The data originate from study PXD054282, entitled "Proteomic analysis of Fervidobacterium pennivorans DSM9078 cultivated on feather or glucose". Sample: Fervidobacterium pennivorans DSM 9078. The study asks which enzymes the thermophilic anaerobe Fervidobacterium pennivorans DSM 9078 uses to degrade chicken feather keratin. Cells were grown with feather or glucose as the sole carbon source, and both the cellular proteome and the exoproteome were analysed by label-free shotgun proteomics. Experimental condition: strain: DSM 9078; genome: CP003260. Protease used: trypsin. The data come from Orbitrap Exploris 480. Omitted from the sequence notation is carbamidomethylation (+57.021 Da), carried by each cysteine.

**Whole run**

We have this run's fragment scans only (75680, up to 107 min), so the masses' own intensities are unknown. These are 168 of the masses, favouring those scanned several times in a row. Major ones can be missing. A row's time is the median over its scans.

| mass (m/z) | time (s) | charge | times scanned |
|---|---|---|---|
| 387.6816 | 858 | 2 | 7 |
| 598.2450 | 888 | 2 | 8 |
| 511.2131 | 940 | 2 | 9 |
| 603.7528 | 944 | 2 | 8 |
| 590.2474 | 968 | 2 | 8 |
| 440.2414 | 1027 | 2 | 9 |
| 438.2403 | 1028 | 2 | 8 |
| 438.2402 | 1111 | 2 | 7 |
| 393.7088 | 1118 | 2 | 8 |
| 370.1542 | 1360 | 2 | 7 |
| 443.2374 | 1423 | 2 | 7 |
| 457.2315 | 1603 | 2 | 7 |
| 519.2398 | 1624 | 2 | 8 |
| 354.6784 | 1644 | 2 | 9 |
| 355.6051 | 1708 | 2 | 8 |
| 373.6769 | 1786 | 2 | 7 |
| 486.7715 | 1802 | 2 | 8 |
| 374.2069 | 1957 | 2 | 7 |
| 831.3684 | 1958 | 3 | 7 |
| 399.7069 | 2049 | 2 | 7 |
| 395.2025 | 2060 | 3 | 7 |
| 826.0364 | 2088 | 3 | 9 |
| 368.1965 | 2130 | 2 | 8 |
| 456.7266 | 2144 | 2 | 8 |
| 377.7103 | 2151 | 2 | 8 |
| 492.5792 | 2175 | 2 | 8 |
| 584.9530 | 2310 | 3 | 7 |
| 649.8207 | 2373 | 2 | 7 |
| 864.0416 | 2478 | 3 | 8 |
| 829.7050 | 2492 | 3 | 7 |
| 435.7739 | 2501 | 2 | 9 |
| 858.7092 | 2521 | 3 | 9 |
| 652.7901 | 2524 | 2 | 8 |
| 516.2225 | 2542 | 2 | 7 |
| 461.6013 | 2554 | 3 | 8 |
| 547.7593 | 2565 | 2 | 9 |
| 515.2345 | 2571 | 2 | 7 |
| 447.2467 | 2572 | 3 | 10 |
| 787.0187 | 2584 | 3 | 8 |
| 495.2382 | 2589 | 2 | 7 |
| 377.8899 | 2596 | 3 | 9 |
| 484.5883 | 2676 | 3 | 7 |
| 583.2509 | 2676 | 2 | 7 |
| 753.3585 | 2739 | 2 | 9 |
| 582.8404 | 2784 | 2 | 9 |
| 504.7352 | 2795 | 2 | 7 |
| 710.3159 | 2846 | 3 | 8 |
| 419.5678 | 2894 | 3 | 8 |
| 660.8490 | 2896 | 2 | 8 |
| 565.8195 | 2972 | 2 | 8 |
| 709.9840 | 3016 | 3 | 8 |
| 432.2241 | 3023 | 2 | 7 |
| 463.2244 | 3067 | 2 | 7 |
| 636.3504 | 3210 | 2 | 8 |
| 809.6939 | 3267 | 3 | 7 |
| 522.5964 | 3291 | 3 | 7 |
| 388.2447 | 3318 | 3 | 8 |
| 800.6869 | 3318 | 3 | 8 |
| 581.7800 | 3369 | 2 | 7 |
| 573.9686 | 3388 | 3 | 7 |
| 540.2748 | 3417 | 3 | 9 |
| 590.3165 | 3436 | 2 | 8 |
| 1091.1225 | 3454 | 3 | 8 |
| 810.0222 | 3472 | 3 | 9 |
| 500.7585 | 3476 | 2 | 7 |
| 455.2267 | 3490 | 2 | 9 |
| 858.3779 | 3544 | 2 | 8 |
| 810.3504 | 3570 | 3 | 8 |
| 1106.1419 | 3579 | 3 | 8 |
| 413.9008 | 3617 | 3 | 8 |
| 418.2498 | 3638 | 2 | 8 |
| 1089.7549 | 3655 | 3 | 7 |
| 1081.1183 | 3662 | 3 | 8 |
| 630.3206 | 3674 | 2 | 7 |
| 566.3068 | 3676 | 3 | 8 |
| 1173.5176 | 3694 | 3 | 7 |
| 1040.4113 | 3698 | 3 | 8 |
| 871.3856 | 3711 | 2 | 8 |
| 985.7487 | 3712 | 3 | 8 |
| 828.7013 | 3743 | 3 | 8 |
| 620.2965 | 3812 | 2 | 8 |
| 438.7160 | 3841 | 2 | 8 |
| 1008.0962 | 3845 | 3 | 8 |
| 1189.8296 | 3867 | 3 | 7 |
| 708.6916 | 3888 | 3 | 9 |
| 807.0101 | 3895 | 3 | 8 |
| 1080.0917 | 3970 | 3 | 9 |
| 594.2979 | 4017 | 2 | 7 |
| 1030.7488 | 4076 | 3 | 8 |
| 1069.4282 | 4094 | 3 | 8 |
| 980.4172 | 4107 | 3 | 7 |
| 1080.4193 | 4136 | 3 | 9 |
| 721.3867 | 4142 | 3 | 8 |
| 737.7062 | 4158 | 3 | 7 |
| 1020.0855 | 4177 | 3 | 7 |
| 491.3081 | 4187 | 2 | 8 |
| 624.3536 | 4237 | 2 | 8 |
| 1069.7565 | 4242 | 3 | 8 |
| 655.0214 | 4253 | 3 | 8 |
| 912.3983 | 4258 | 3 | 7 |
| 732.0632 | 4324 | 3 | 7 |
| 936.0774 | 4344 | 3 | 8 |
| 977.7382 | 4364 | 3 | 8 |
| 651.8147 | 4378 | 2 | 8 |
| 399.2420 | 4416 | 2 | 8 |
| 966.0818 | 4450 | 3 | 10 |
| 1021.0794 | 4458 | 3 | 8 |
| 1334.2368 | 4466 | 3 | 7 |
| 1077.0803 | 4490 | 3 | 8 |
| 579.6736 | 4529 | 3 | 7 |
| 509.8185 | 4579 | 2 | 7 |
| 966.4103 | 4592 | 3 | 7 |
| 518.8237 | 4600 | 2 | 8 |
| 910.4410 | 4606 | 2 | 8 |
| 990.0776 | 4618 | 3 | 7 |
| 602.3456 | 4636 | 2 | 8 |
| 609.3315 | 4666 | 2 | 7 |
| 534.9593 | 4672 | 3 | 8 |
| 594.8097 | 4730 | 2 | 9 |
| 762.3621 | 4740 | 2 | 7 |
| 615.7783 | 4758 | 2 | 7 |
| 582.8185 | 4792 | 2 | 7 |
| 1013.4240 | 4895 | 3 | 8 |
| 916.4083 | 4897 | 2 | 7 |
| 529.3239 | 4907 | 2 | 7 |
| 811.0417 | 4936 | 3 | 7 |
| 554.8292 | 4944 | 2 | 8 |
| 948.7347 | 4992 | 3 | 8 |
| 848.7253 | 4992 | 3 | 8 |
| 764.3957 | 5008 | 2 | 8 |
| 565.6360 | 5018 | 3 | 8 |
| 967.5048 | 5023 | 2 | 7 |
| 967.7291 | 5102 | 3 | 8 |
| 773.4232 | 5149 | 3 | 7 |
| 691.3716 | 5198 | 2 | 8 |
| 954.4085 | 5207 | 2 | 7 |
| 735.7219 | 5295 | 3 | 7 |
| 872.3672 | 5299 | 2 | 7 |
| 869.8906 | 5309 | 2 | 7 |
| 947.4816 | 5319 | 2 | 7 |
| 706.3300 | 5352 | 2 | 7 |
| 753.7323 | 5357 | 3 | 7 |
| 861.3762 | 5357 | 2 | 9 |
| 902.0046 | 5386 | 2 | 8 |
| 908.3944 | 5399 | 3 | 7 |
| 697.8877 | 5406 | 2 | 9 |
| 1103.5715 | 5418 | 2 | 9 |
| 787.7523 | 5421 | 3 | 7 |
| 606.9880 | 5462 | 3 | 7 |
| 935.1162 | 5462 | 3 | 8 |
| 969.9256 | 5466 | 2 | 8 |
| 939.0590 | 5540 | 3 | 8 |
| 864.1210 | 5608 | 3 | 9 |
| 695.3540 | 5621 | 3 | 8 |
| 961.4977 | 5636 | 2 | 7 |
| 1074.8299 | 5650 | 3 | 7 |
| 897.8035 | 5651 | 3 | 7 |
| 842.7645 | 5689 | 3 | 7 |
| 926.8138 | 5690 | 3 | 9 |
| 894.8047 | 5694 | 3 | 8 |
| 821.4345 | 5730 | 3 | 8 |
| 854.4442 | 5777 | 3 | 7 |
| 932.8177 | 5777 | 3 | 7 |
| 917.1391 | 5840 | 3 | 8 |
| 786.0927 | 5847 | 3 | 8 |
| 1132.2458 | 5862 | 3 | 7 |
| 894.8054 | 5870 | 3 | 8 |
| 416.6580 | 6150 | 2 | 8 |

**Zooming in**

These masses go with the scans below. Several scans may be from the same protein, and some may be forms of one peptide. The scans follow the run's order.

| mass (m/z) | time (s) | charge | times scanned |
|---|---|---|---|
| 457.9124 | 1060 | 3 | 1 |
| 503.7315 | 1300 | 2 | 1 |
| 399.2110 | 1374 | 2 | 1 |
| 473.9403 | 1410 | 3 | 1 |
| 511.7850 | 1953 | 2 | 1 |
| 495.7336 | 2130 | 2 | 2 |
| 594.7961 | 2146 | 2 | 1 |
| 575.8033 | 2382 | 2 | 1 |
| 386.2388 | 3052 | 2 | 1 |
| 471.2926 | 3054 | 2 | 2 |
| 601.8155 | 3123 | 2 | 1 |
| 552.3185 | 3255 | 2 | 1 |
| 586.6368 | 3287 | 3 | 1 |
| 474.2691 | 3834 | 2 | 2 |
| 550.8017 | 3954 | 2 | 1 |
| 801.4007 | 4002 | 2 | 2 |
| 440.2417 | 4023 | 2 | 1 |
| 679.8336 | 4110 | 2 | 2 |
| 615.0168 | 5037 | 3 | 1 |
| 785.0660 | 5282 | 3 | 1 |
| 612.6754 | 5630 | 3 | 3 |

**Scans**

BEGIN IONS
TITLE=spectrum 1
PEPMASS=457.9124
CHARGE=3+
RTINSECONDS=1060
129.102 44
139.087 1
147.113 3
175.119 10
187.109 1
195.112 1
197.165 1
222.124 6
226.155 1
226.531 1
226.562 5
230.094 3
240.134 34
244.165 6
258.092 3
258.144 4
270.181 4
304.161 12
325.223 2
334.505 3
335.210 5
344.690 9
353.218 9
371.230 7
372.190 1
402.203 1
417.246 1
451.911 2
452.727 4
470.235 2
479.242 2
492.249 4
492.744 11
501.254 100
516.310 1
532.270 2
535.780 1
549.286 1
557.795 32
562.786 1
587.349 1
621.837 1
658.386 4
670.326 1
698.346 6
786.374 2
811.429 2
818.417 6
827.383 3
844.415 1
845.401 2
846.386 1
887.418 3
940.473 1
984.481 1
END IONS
Suggested sequence: EKIPTDRVEER [very strong]
Source protein: L-asparaginase/GlutRNAGln amidotransferase subunit D (Ferpe_1903, H9UEK9)
Fragment ions:
- y1, 175.12
- b2-H2O, 240.13
- b2, 258.14
- y2, 304.16
- y8³⁺, 334.51
- y5²⁺, 344.69
- b3-H2O, 353.22
- b3, 371.23
- y6²⁺, 402.20
- parent-H2O³⁺, 451.91
- y7²⁺, 452.73
- int(PTDR), 470.24
- y8-H2O²⁺, 492.25
- y8-NH3²⁺, 492.74
- y8²⁺, 501.25
- y4, 532.27
- y9-NH3²⁺, 549.29
- y9²⁺, 557.80
- y10²⁺, 621.84
- int(PTDRVE), 698.35
- y6-NH3, 786.37
- y7-NH3, 887.42
- y8-NH3, 984.48

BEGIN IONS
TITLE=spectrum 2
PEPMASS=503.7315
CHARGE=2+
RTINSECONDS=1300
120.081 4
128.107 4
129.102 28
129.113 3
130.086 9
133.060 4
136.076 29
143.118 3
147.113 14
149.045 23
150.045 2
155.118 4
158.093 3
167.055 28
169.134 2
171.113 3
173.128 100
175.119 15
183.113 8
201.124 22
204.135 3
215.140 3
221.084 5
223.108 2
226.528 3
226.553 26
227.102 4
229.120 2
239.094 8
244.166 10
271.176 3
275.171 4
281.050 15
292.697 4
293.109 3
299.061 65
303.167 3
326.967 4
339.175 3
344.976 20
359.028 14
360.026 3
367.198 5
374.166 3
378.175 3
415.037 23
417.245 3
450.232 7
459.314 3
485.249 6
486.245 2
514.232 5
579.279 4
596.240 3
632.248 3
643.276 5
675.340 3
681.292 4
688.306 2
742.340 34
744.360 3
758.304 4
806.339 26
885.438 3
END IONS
Suggested sequence: TVYEM[Oxidation]GYK [very strong]
Source protein: L-asparaginase/GlutRNAGln amidotransferase subunit D (Ferpe_1903, H9UEK9)
Fragment ions:
- y1-H2O, 129.10
- y1-NH3, 130.09
- immonium Y, 136.08
- y1, 147.11
- a2, 173.13
- b2-H2O, 183.11
- b2, 201.12
- y3, 367.20
- y4-CH4SO, 450.23
- y4, 514.23
- y5-CH4SO, 579.28
- y5, 643.28
- y6-CH4SO, 742.34
- y6, 806.34

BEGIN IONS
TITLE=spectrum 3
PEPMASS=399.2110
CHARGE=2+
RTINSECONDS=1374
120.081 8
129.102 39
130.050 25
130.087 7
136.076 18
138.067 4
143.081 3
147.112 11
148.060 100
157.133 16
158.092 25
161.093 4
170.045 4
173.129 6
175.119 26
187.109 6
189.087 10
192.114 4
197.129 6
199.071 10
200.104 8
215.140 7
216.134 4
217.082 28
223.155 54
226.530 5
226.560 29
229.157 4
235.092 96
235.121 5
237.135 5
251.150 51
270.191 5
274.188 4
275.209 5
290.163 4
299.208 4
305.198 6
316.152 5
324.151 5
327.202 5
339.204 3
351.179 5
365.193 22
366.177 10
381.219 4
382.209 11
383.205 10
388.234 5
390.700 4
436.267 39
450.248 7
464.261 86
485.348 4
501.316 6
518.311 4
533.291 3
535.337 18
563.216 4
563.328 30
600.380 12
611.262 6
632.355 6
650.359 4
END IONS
Suggested sequence: HIGGVVSE [very strong]
Source protein: L-asparaginase/GlutRNAGln amidotransferase subunit D (Ferpe_1903, H9UEK9)
Fragment ions:
- y1-H2O, 130.05
- y1, 148.06
- int(VS), 187.11
- y2-H2O, 217.08
- a2, 223.16
- y2, 235.09
- b2, 251.15
- b3-H2O, 290.16
- y3-H2O, 316.15
- int(IGGV), 327.20
- b4, 365.19
- parent-NH3²⁺, 390.70
- a5, 436.27
- b5, 464.26
- a6, 535.34
- b6, 563.33
- b7-H2O, 632.36
- b7, 650.36

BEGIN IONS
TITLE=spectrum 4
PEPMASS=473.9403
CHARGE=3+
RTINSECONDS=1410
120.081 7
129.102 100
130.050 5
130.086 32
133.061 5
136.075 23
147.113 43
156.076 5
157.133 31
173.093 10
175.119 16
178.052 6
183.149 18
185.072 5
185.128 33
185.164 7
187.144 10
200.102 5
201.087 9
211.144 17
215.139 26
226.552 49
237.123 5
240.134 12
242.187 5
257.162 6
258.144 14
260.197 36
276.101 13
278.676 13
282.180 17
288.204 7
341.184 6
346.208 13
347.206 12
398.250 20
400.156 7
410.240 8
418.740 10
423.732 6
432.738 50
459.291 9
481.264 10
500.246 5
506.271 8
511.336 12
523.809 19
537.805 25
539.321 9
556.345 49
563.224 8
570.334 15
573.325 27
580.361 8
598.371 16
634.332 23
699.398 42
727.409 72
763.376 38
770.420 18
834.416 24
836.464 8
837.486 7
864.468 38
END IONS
Suggested sequence: RGAILSEHPLAQK [very strong]
Source protein: L-asparaginase/GlutRNAGln amidotransferase subunit D (Ferpe_1903, H9UEK9)
Fragment ions:
- y1-H2O, 129.10
- y1-NH3, 130.09
- y1, 147.11
- y2-H2O, 257.16
- y2-NH3, 258.14
- y5²⁺, 278.68
- int(PLA), 282.18
- y3, 346.21
- y6²⁺, 347.21
- b4, 398.25
- int(PLAQ), 410.24
- b8-H2O²⁺, 423.73
- b8²⁺, 432.74
- y4, 459.29
- b9²⁺, 481.26
- b5, 511.34
- b10²⁺, 537.81
- y5-NH3, 539.32
- y5, 556.35
- b11²⁺, 573.33
- b6-H2O, 580.36
- b6, 598.37
- b7, 727.41
- b8, 864.47

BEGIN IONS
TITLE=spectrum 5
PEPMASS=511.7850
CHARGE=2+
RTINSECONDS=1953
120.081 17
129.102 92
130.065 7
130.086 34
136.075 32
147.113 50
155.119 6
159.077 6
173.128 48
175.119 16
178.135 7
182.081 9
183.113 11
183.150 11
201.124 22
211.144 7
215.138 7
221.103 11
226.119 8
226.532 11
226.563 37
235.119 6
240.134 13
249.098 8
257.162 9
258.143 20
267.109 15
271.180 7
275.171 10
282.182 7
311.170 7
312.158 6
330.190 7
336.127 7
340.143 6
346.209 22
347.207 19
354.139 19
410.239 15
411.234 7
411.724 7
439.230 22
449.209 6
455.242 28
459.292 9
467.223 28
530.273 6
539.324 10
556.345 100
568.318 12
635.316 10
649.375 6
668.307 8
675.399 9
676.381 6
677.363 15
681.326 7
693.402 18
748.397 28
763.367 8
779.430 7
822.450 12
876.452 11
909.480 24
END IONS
Against scan 4, the neutral mass is about 397.24 Da lighter. Shared peaks include that scan's y1, y3, y4, y5 and y6²⁺. Shifted by that mass: scan 4's b6 to 201.12 (b2 here), b8 to 467.22 (b4 here).
Suggested sequence: LSEHPLAQK [very strong]
Source protein: L-asparaginase/GlutRNAGln amidotransferase subunit D (Ferpe_1903, H9UEK9)
Fragment ions:
- y1-H2O, 129.10
- y1-NH3, 130.09
- y1, 147.11
- a2, 173.13
- b2-H2O, 183.11
- int(PL-CO), 183.15
- b2, 201.12
- int(PL), 211.14
- int(HP), 235.12
- int(EH-H2O), 249.10
- y2-H2O, 257.16
- y2-NH3, 258.14
- int(EH), 267.11
- y2, 275.17
- int(PLA), 282.18
- b3-H2O, 312.16
- int(SEH-H2O), 336.13
- y3, 346.21
- y6²⁺, 347.21
- int(SEH), 354.14
- int(PLAQ), 410.24
- y7²⁺, 411.72
- a4, 439.23
- b4-H2O, 449.21
- y8²⁺, 455.24
- y4, 459.29
- b4, 467.22
- y5-NH3, 539.32
- y5, 556.35
- y6-NH3, 676.38
- b6, 677.36
- y6, 693.40
- b7, 748.40
- y7, 822.45
- b8, 876.45
- y8, 909.48

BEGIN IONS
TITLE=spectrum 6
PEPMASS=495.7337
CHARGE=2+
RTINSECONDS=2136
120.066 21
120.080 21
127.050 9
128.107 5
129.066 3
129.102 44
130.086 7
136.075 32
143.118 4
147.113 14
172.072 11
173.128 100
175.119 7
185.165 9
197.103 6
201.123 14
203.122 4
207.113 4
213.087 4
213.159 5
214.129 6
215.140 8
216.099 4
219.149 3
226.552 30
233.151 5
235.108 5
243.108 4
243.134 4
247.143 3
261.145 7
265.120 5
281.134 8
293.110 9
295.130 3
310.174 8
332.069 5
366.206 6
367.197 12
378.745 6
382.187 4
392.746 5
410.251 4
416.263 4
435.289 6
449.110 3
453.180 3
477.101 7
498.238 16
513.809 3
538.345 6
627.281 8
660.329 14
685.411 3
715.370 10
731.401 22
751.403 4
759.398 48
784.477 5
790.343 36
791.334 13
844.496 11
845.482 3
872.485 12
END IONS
Compared with scan 2, this peptide measures about 16.00 Da lighter. The peaks in common include that scan's b2, y1 and y3. Moved by the same mass: scan 2's y4 to 498.24, y5 to 627.28, y6 to 790.34.
Suggested sequence: TVYEMGYK [very strong]
Source protein: L-asparaginase/GlutRNAGln amidotransferase subunit D (Ferpe_1903, H9UEK9)
Fragment ions:
- y1-H2O, 129.10
- y1-NH3, 130.09
- immonium Y, 136.08
- y1, 147.11
- a2, 173.13
- b2, 201.12
- y2, 310.17
- y3, 367.20
- y4, 498.24
- y5, 627.28
- y6, 790.34

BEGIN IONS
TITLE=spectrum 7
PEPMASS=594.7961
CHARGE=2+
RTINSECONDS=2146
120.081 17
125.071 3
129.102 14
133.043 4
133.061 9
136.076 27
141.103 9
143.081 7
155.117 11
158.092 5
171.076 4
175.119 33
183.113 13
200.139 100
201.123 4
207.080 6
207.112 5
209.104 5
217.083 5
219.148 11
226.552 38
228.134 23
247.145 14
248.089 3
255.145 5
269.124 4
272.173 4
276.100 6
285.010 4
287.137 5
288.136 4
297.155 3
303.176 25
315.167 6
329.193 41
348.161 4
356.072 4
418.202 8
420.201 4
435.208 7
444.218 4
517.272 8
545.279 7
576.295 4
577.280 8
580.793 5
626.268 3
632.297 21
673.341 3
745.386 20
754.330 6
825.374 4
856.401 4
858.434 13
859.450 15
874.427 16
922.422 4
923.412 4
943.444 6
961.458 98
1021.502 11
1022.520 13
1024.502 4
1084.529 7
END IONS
Suggested sequence: NISELSTDGPR [very strong]
Source protein: L-asparaginase/GlutRNAGln amidotransferase subunit D (Ferpe_1903, H9UEK9)
Fragment ions:
- y1-NH3, 158.09
- y1, 175.12
- int(IS-H2O), 183.11
- a2, 200.14
- int(IS), 201.12
- int(SE), 217.08
- b2, 228.13
- y2-NH3, 255.15
- y2, 272.17
- b3-H2O, 297.16
- b3, 315.17
- y3, 329.19
- y6, 632.30
- y8, 874.43
- y9-H2O, 943.44
- y9, 961.46
Apparently also in the isolation window: M[Oxidation]SQADAHYGGNLVDGAR [z=3] - y3 303.18, y4 418.20, y5 517.27, y10 1021.50

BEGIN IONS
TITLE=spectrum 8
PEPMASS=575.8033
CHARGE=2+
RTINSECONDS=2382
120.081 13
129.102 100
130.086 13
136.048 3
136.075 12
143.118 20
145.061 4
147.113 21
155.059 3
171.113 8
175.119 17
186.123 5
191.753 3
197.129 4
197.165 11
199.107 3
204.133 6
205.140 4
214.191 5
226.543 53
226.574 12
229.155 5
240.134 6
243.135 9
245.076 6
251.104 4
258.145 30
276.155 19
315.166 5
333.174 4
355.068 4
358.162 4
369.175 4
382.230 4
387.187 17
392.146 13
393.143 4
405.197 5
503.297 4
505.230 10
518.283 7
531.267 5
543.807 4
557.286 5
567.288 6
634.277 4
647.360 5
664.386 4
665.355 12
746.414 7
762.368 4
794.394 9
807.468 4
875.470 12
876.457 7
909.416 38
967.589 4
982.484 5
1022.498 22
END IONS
Suggested sequence: KIDEFLEEK [very strong]
Source protein: L-asparaginase/GlutRNAGln amidotransferase subunit D (Ferpe_1903, H9UEK9)
Fragment ions:
- immonium F, 120.08
- y1-H2O, 129.10
- y1-NH3, 130.09
- y1, 147.11
- a2, 214.19
- y2-H2O, 258.15
- y2, 276.16
- y5²⁺, 333.17
- int(IDE), 358.16
- y3-H2O, 387.19
- int(DEF), 392.15
- y3, 405.20
- int(IDEF), 505.23
- y4, 518.28
- parent-NH3²⁺, 567.29
- y5, 665.36
- b6, 746.41
- y6, 794.39
- y7, 909.42
- y8, 1022.50

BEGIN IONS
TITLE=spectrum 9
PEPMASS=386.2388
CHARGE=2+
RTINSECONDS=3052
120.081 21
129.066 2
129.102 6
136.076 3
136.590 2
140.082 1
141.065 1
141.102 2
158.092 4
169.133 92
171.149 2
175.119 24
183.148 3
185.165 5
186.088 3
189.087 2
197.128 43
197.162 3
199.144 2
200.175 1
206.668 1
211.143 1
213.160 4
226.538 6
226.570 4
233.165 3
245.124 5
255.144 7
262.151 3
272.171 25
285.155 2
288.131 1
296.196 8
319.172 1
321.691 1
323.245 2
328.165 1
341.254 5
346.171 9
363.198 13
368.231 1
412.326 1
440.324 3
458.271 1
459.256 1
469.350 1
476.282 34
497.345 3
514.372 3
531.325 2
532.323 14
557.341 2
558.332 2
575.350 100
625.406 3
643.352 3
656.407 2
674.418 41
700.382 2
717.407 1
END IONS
Suggested sequence: PVVITSR [very strong]
Source protein: L-asparaginase/GlutRNAGln amidotransferase subunit D (Ferpe_1903, H9UEK9)
Fragment ions:
- y1-NH3, 158.09
- a2, 169.13
- int(VV-CO), 171.15
- y1, 175.12
- int(VI-CO), 185.17
- int(TS), 189.09
- b2, 197.13
- int(VV), 199.14
- int(VI), 213.16
- y2-NH3, 245.12
- y2, 262.15
- b3, 296.20
- y3-NH3, 346.17
- y3, 363.20
- y4-H2O, 458.27
- y4-NH3, 459.26
- y4, 476.28
- y5-H2O, 557.34
- y5, 575.35
- y6-H2O, 656.41
- y6, 674.42

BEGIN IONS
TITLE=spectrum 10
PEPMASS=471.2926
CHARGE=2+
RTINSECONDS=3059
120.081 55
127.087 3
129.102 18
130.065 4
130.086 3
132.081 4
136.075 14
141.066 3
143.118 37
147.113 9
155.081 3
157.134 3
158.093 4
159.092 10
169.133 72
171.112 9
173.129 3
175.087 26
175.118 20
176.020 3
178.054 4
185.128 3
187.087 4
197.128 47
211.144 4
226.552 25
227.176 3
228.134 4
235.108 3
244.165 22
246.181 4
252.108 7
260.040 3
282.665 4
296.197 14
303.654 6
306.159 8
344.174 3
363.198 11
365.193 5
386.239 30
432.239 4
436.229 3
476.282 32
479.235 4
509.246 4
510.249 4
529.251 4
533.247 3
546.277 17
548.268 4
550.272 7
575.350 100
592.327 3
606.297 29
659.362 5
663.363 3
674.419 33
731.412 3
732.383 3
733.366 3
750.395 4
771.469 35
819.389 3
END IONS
Against scan 9, this peptide measures about 170.11 Da heavier. Shared peaks include that scan's y1, y3, y4, y5 and y6.
Suggested sequence: GIPVVITSR [very strong]
Source protein: L-asparaginase/GlutRNAGln amidotransferase subunit D (Ferpe_1903, H9UEK9)
Fragment ions:
- a2, 143.12
- y1-NH3, 158.09
- b2, 171.11
- y1, 175.12
- int(PVV), 296.20
- y3, 363.20
- y7²⁺, 386.24
- y4, 476.28
- y5, 575.35
- y6, 674.42
- y7, 771.47
Apparently also in the isolation window: INHNLSALNAWR [z=3] - b2 228.13, b3 365.19, b4 479.24, y4 546.28, y5 659.36

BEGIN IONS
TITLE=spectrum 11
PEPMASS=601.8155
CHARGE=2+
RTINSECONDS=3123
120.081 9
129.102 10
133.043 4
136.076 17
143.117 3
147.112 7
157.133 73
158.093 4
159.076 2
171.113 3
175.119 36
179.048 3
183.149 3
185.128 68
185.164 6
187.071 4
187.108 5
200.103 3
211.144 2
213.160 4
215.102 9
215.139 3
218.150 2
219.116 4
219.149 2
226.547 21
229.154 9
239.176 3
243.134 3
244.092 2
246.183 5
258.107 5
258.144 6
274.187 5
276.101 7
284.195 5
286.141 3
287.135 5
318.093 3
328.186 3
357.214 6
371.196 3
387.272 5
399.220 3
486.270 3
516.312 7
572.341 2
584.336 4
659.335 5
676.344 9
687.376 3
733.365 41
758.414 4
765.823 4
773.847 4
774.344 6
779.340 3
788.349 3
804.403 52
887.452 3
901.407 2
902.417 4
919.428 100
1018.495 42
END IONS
Suggested sequence: ALVDAGCEIVR [very strong]
Source protein: 4-hydroxy-3-methylbut-2-en-1-yl diphosphate synthase (flavodoxin) (ispG, H9UCY4)
Fragment ions:
- immonium C(cam), 133.04
- a2, 157.13
- y1-NH3, 158.09
- int(DA-CO), 159.08
- y1, 175.12
- b2, 185.13
- int(LV-CO), 185.16
- int(DA), 187.07
- int(VD-CO), 187.11
- int(LV), 213.16
- int(VD), 215.10
- int(EI-CO), 215.14
- int(EI), 243.13
- int(DAG), 244.09
- y2, 274.19
- b3, 284.20
- int(VDA), 286.14
- int(LVD), 328.19
- y3, 387.27
- b4, 399.22
- y4, 516.31
- y5, 676.34
- y6, 733.37
- y7, 804.40
- y8, 919.43
- y9, 1018.50

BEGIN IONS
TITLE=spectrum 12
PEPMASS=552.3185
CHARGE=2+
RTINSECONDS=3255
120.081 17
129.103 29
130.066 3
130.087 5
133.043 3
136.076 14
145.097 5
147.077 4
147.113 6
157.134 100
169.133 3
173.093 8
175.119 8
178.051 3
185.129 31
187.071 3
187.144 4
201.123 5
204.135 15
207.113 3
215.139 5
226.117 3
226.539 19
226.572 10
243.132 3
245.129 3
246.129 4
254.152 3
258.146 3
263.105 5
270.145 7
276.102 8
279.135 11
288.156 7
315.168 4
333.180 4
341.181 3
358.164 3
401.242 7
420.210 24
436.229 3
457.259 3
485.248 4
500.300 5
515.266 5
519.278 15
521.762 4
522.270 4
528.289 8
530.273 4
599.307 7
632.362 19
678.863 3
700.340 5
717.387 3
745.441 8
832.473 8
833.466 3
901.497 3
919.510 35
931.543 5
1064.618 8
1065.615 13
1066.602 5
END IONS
Suggested sequence: AISSLLVSEGK [very strong]
Source protein: Alcohol dehydrogenase, class IV (Ferpe_1234, H9UCS9)
Fragment ions:
- y1-H2O, 129.10
- y1-NH3, 130.09
- y1, 147.11
- a2, 157.13
- b2, 185.13
- int(EG), 187.07
- int(IS), 201.12
- y2, 204.14
- b3-H2O, 254.15
- int(ISS-H2O), 270.15
- int(ISS), 288.16
- y3-H2O, 315.17
- y3, 333.18
- b4-H2O, 341.18
- int(ISSL), 401.24
- y4, 420.21
- y5, 519.28
- y6, 632.36
- y7, 745.44
- y8, 832.47
- y9-H2O, 901.50
- y9, 919.51

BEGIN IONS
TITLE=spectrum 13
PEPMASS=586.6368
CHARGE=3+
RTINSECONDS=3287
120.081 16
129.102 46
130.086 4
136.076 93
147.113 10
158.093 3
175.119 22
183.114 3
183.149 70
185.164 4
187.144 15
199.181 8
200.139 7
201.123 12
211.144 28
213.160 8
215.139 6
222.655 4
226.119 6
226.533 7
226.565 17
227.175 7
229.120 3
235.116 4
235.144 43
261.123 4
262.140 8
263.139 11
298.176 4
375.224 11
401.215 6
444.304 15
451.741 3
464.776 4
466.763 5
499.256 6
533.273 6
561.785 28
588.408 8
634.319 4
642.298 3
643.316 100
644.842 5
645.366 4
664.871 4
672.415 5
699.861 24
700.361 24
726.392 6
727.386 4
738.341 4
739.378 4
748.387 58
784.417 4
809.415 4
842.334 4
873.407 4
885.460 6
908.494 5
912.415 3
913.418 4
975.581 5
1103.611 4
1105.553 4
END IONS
Suggested sequence: VYPIYGYTGGGADLRR [very strong]
Source protein: L-asparaginase/GlutRNAGln amidotransferase subunit D (Ferpe_1903, H9UEK9)
Fragment ions:
- immonium Y, 136.08
- y1-NH3, 158.09
- y1, 175.12
- int(PI-CO), 183.15
- int(DL-CO), 201.12
- int(PI), 211.14
- y3²⁺, 222.66
- int(DL), 229.12
- a2, 235.14
- int(YP), 261.12
- b2, 263.14
- y8²⁺, 401.22
- y3, 444.30
- y9²⁺, 451.74
- y14³⁺, 499.26
- y10²⁺, 533.27
- y11²⁺, 561.79
- y12-H2O²⁺, 634.32
- y12²⁺, 643.32
- y13²⁺, 699.86
- y13²⁺ 13C, 700.36
- y7-H2O, 726.39
- y7-NH3, 727.39
- y14-H2O²⁺, 739.38
- y14²⁺, 748.39
- y8-NH3, 784.42
- y9-NH3, 885.46
- y11-NH3, 1105.55

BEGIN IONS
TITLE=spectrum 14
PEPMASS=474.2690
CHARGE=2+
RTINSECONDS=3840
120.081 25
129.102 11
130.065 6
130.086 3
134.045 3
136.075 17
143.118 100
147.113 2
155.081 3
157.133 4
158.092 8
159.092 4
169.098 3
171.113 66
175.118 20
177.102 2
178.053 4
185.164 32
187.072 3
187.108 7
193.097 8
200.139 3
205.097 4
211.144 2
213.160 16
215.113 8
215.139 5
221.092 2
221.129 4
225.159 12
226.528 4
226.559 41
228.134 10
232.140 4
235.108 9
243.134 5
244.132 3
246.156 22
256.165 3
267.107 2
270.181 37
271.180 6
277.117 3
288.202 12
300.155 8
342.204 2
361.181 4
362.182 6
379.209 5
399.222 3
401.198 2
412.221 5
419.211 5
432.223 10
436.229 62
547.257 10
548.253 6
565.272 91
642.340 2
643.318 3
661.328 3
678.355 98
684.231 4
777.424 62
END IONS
Suggested sequence: GIVLEGFGR [very strong]
Source protein: L-asparaginase/GlutRNAGln amidotransferase subunit D (Ferpe_1903, H9UEK9)
Fragment ions:
- immonium F, 120.08
- a2, 143.12
- y1-NH3, 158.09
- b2, 171.11
- y1, 175.12
- int(GF-CO), 177.10
- int(IV-CO), 185.16
- int(EG), 187.07
- int(GF), 205.10
- int(IV), 213.16
- y2-NH3, 215.11
- int(LE-CO), 215.14
- y2, 232.14
- int(LE), 243.13
- b3, 270.18
- int(LEG), 300.16
- int(VLE), 342.20
- y3-NH3, 362.18
- y3, 379.21
- int(VLEG), 399.22
- y4, 436.23
- y5-H2O, 547.26
- y5, 565.27
- y6-NH3, 661.33
- y6, 678.36
- y7, 777.42

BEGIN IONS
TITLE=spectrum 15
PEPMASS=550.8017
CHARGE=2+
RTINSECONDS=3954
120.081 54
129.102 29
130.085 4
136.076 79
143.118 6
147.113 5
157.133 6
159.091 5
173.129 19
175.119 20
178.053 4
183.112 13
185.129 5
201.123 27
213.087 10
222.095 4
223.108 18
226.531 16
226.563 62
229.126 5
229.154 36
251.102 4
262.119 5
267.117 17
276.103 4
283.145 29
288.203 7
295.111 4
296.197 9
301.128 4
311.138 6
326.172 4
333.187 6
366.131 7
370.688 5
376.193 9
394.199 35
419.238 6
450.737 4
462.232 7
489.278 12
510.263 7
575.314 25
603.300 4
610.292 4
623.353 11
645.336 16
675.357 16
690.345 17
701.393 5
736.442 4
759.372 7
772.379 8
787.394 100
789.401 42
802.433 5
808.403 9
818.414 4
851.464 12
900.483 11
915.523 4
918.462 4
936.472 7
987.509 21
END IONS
Suggested sequence: ISLPDLESAR [very strong]
Source protein: 4-hydroxy-3-methylbut-2-en-1-yl diphosphate synthase (flavodoxin) (ispG, H9UCY4)
Fragment ions:
- a2, 173.13
- y1, 175.12
- b2-H2O, 183.11
- b2, 201.12
- y2-NH3, 229.13
- b3-H2O, 296.20
- int(LPD), 326.17
- y3, 333.19
- y7²⁺, 394.20
- y8²⁺, 450.74
- y4, 462.23
- y5, 575.31
- y6, 690.35
- y7, 787.39
- y8, 900.48
- y9, 987.51

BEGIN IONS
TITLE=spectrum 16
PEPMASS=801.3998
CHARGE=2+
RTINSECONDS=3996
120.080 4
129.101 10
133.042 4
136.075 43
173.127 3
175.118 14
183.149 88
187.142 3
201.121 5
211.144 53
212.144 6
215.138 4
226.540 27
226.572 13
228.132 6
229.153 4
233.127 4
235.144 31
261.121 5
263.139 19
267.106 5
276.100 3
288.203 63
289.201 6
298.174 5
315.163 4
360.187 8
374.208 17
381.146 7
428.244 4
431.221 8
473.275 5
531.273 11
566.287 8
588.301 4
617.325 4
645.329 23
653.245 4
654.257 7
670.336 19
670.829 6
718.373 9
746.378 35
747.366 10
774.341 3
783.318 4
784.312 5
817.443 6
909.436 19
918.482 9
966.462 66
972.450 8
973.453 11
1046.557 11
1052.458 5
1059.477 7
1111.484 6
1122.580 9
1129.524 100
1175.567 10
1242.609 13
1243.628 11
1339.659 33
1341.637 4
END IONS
Against scan 13, this peptide measures about 156.10 Da lighter. Recurring here: scan 13's b2 and y1. Shifted by that mass, divided by the ion's charge: scan 13's y3 to 288.20 (y2 here), y14²⁺ to 670.34 (y13²⁺ here).
Suggested sequence: VYPIYGYTGGGADLR [very strong]
Source protein: L-asparaginase/GlutRNAGln amidotransferase subunit D (Ferpe_1903, H9UEK9)
Fragment ions:
- immonium Y, 136.08
- y1, 175.12
- int(PI-CO), 183.15
- int(PI), 211.14
- int(YP-CO), 233.13
- a2, 235.14
- int(YP), 261.12
- b2, 263.14
- y2, 288.20
- b3, 360.19
- int(YPI), 374.21
- b4, 473.28
- y7, 645.33
- y13²⁺, 670.34
- y8, 746.38
- y9, 909.44
- y10, 966.46
- y11, 1129.52
- y12, 1242.61
- y13, 1339.66

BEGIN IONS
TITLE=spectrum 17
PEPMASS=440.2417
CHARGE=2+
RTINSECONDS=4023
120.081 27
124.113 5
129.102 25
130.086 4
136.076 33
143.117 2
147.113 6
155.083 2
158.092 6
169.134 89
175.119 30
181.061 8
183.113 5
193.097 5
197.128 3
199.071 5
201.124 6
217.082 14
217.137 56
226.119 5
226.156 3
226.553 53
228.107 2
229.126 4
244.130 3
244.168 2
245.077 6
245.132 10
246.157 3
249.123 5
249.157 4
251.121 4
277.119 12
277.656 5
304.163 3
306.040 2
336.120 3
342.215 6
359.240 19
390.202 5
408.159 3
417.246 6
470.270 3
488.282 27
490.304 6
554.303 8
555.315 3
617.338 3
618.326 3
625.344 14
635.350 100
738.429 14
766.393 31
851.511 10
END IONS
Suggested sequence: LMFELAR [weak] or LMFEIAR [weak]
Mass alone cannot separate the I and L versions.
Source protein: L-asparaginase/GlutRNAGln amidotransferase subunit D (Ferpe_1903, H9UEK9)
Fragment ions for the leading candidate:
- immonium F, 120.08
- y1-NH3, 158.09
- y1, 175.12
- a2, 217.14
- b2, 245.13
- y2, 246.16
- int(FE-CO), 249.12
- int(FE), 277.12
- y3-NH3, 342.22
- y3, 359.24
- int(FEL), 390.20
- int(MFE), 408.16
- y4-H2O, 470.27
- y4, 488.28
- y5-H2O, 617.34
- y5-NH3, 618.33
- y5, 635.35
- y6, 766.39

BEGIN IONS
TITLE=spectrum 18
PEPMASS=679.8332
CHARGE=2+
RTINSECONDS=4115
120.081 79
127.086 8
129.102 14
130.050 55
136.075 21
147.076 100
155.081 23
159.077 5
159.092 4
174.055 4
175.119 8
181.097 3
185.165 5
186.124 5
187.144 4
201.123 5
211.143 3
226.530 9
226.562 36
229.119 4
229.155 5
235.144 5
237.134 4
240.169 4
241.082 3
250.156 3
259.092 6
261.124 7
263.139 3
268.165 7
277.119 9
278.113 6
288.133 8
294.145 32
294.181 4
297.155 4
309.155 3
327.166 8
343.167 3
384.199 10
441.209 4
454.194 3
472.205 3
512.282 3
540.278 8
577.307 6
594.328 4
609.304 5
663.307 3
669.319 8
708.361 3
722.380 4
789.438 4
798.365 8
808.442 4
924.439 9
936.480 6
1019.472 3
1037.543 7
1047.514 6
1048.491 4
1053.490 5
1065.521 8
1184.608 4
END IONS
Suggested sequence: unassigned

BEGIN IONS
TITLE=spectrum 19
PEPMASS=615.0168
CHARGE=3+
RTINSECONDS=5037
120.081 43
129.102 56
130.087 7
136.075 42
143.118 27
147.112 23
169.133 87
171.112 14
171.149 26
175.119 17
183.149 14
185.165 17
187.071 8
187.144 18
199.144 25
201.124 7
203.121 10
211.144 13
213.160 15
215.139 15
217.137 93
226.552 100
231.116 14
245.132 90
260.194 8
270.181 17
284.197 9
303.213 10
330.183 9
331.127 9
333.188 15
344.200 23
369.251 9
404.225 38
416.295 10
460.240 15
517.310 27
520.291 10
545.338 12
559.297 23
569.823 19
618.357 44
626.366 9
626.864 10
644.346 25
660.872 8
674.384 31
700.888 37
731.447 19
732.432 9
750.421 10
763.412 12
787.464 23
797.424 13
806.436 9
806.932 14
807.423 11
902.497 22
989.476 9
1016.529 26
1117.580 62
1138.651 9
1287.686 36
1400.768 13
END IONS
Suggested sequence: LMVVLGITNDIEEIRK [very strong]
Source protein: L-asparaginase/GlutRNAGln amidotransferase subunit D (Ferpe_1903, H9UEK9)
Fragment ions:
- y1-H2O, 129.10
- y1-NH3, 130.09
- y1, 147.11
- a2, 217.14
- b2, 245.13
- int(VLG), 270.18
- int(LGI), 284.20
- y2, 303.21
- int(MVV), 330.18
- b3, 344.20
- int(VVLG), 369.25
- y3, 416.30
- y4, 545.34
- y9²⁺, 559.30
- y11²⁺, 644.35
- y5, 674.38
- y12²⁺, 700.89
- y13²⁺, 750.42
- y6, 787.46
- y7, 902.50
- y8, 1016.53
- y9, 1117.58
- y11, 1287.69
- y12, 1400.77

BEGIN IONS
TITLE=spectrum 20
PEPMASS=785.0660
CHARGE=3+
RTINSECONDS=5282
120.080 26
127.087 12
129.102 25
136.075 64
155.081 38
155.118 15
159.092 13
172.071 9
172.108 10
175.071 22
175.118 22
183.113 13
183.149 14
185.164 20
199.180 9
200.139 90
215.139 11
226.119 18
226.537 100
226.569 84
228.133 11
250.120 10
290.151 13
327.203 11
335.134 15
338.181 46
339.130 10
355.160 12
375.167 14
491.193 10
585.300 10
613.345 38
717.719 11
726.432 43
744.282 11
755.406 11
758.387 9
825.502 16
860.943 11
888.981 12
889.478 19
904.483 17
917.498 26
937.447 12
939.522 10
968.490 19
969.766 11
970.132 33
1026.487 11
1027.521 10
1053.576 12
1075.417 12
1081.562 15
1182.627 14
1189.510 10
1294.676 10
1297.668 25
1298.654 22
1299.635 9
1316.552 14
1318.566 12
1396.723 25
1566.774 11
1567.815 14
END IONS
Suggested sequence: DSPGYGPLGLVDENNVIYFRK [very strong]
Source protein: L-asparaginase/GlutRNAGln amidotransferase subunit D (Ferpe_1903, H9UEK9)
Fragment ions:
- immonium F, 120.08
- y1-H2O, 129.10
- immonium Y, 136.08
- a2, 175.07
- int(NVI), 327.20
- b4-H2O, 339.13
- int(PGYG), 375.17
- int(PGYGPL), 585.30
- y4, 613.35
- y5, 726.43
- y12²⁺, 755.41
- y6, 825.50
- y15²⁺, 888.98
- y15²⁺ 13C, 889.48
- y16²⁺, 917.50
- y18²⁺, 1027.52
- y8, 1053.58
- y9, 1182.63
- y10, 1297.67
- y11, 1396.72

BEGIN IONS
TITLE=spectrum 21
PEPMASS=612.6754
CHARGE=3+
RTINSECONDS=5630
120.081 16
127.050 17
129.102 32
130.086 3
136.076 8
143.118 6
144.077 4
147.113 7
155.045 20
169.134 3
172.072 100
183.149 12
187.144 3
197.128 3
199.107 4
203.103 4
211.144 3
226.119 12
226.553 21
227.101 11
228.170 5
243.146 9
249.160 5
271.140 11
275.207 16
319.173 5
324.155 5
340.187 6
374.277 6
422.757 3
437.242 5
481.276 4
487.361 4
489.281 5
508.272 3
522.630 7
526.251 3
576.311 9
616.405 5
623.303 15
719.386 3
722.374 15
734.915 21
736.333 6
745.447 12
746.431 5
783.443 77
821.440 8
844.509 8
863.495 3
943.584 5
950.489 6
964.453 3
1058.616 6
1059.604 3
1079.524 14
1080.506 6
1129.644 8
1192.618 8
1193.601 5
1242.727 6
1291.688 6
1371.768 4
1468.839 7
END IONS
Suggested sequence: GNVPPELADVVEEIVKK [very strong]
Source protein: L-asparaginase/GlutRNAGln amidotransferase subunit D (Ferpe_1903, H9UEK9)
Fragment ions:
- y1-H2O, 129.10
- y1-NH3, 130.09
- a2, 144.08
- y1, 147.11
- b2-NH3, 155.05
- int(VP-CO), 169.13
- b2, 172.07
- int(VP), 197.13
- int(PE-CO), 199.11
- int(PE), 227.10
- int(VK), 228.17
- a3, 243.15
- b3, 271.14
- y2, 275.21
- int(PPE), 324.16
- int(PEL), 340.19
- y3, 374.28
- y7²⁺, 422.76
- int(PPEL), 437.24
- y4, 487.36
- y14³⁺, 522.63
- int(PELAD), 526.25
- y5, 616.41
- int(PPELAD), 623.30
- y13²⁺, 734.92
- y6, 745.45
- y14²⁺, 783.44
- y7, 844.51
- y8, 943.58
- y9, 1058.62
- y10, 1129.64
- y11, 1242.73
- y12, 1371.77
- y13, 1468.84

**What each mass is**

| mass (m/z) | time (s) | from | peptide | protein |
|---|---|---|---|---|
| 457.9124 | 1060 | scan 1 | EKIPTDRVEER | L-asparaginase/GlutRNAGln amidotransferase subunit D (H9UEK9) |
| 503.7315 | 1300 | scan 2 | TVYEM[Oxidation]GYK | L-asparaginase/GlutRNAGln amidotransferase subunit D (H9UEK9) |
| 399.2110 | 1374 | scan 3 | HIGGVVSE | L-asparaginase/GlutRNAGln amidotransferase subunit D (H9UEK9) |
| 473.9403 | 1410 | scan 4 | RGAILSEHPLAQK | L-asparaginase/GlutRNAGln amidotransferase subunit D (H9UEK9) |
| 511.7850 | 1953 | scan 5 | LSEHPLAQK | L-asparaginase/GlutRNAGln amidotransferase subunit D (H9UEK9) |
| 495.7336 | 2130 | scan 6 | TVYEMGYK | L-asparaginase/GlutRNAGln amidotransferase subunit D (H9UEK9) |
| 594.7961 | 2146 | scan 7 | NISELSTDGPR | L-asparaginase/GlutRNAGln amidotransferase subunit D (H9UEK9) |
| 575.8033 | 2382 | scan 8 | KIDEFLEEK | L-asparaginase/GlutRNAGln amidotransferase subunit D (H9UEK9) |
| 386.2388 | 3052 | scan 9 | PVVITSR | L-asparaginase/GlutRNAGln amidotransferase subunit D (H9UEK9) |
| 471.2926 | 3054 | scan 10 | GIPVVITSR | L-asparaginase/GlutRNAGln amidotransferase subunit D (H9UEK9) |
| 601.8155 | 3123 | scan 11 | ALVDAGCEIVR | ispG |
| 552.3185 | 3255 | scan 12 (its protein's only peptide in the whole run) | AISSLLVSEGK | Alcohol dehydrogenase, class IV (H9UCS9) (rests on one peptide) |
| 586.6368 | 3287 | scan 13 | VYPIYGYTGGGADLRR | L-asparaginase/GlutRNAGln amidotransferase subunit D (H9UEK9) |
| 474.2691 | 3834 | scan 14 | GIVLEGFGR | L-asparaginase/GlutRNAGln amidotransferase subunit D (H9UEK9) |
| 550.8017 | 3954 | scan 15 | ISLPDLESAR | ispG |
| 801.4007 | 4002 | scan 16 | VYPIYGYTGGGADLR | L-asparaginase/GlutRNAGln amidotransferase subunit D (H9UEK9) |
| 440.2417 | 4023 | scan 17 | LMFELAR (I or L uncertain) | L-asparaginase/GlutRNAGln amidotransferase subunit D (H9UEK9) |
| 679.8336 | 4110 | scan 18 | unknown | - |
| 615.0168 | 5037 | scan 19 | LMVVLGITNDIEEIRK | L-asparaginase/GlutRNAGln amidotransferase subunit D (H9UEK9) |
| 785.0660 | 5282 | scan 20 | DSPGYGPLGLVDENNVIYFRK | L-asparaginase/GlutRNAGln amidotransferase subunit D (H9UEK9) |
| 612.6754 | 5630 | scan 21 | GNVPPELADVVEEIVKK | L-asparaginase/GlutRNAGln amidotransferase subunit D (H9UEK9) |

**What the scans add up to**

- Scans 1, 2, 3, 4, 5, 6, 7, 8, 9, 10, 13, 14, 16, 17, 19, 20 and 21: 16 peptides of L-asparaginase/GlutRNAGln amidotransferase subunit D (Ferpe_1903, H9UEK9). These scans cover residues 71-86, 125-135, 180-200, 205-215, 232-274, 280-308, 313-328 and 333-340 of its 343 residues.
- Scans 11 and 15: 2 peptides of 4-hydroxy-3-methylbut-2-en-1-yl diphosphate synthase (flavodoxin) (ispG, H9UCY4). These scans cover residues 48-68 of its 366 residues.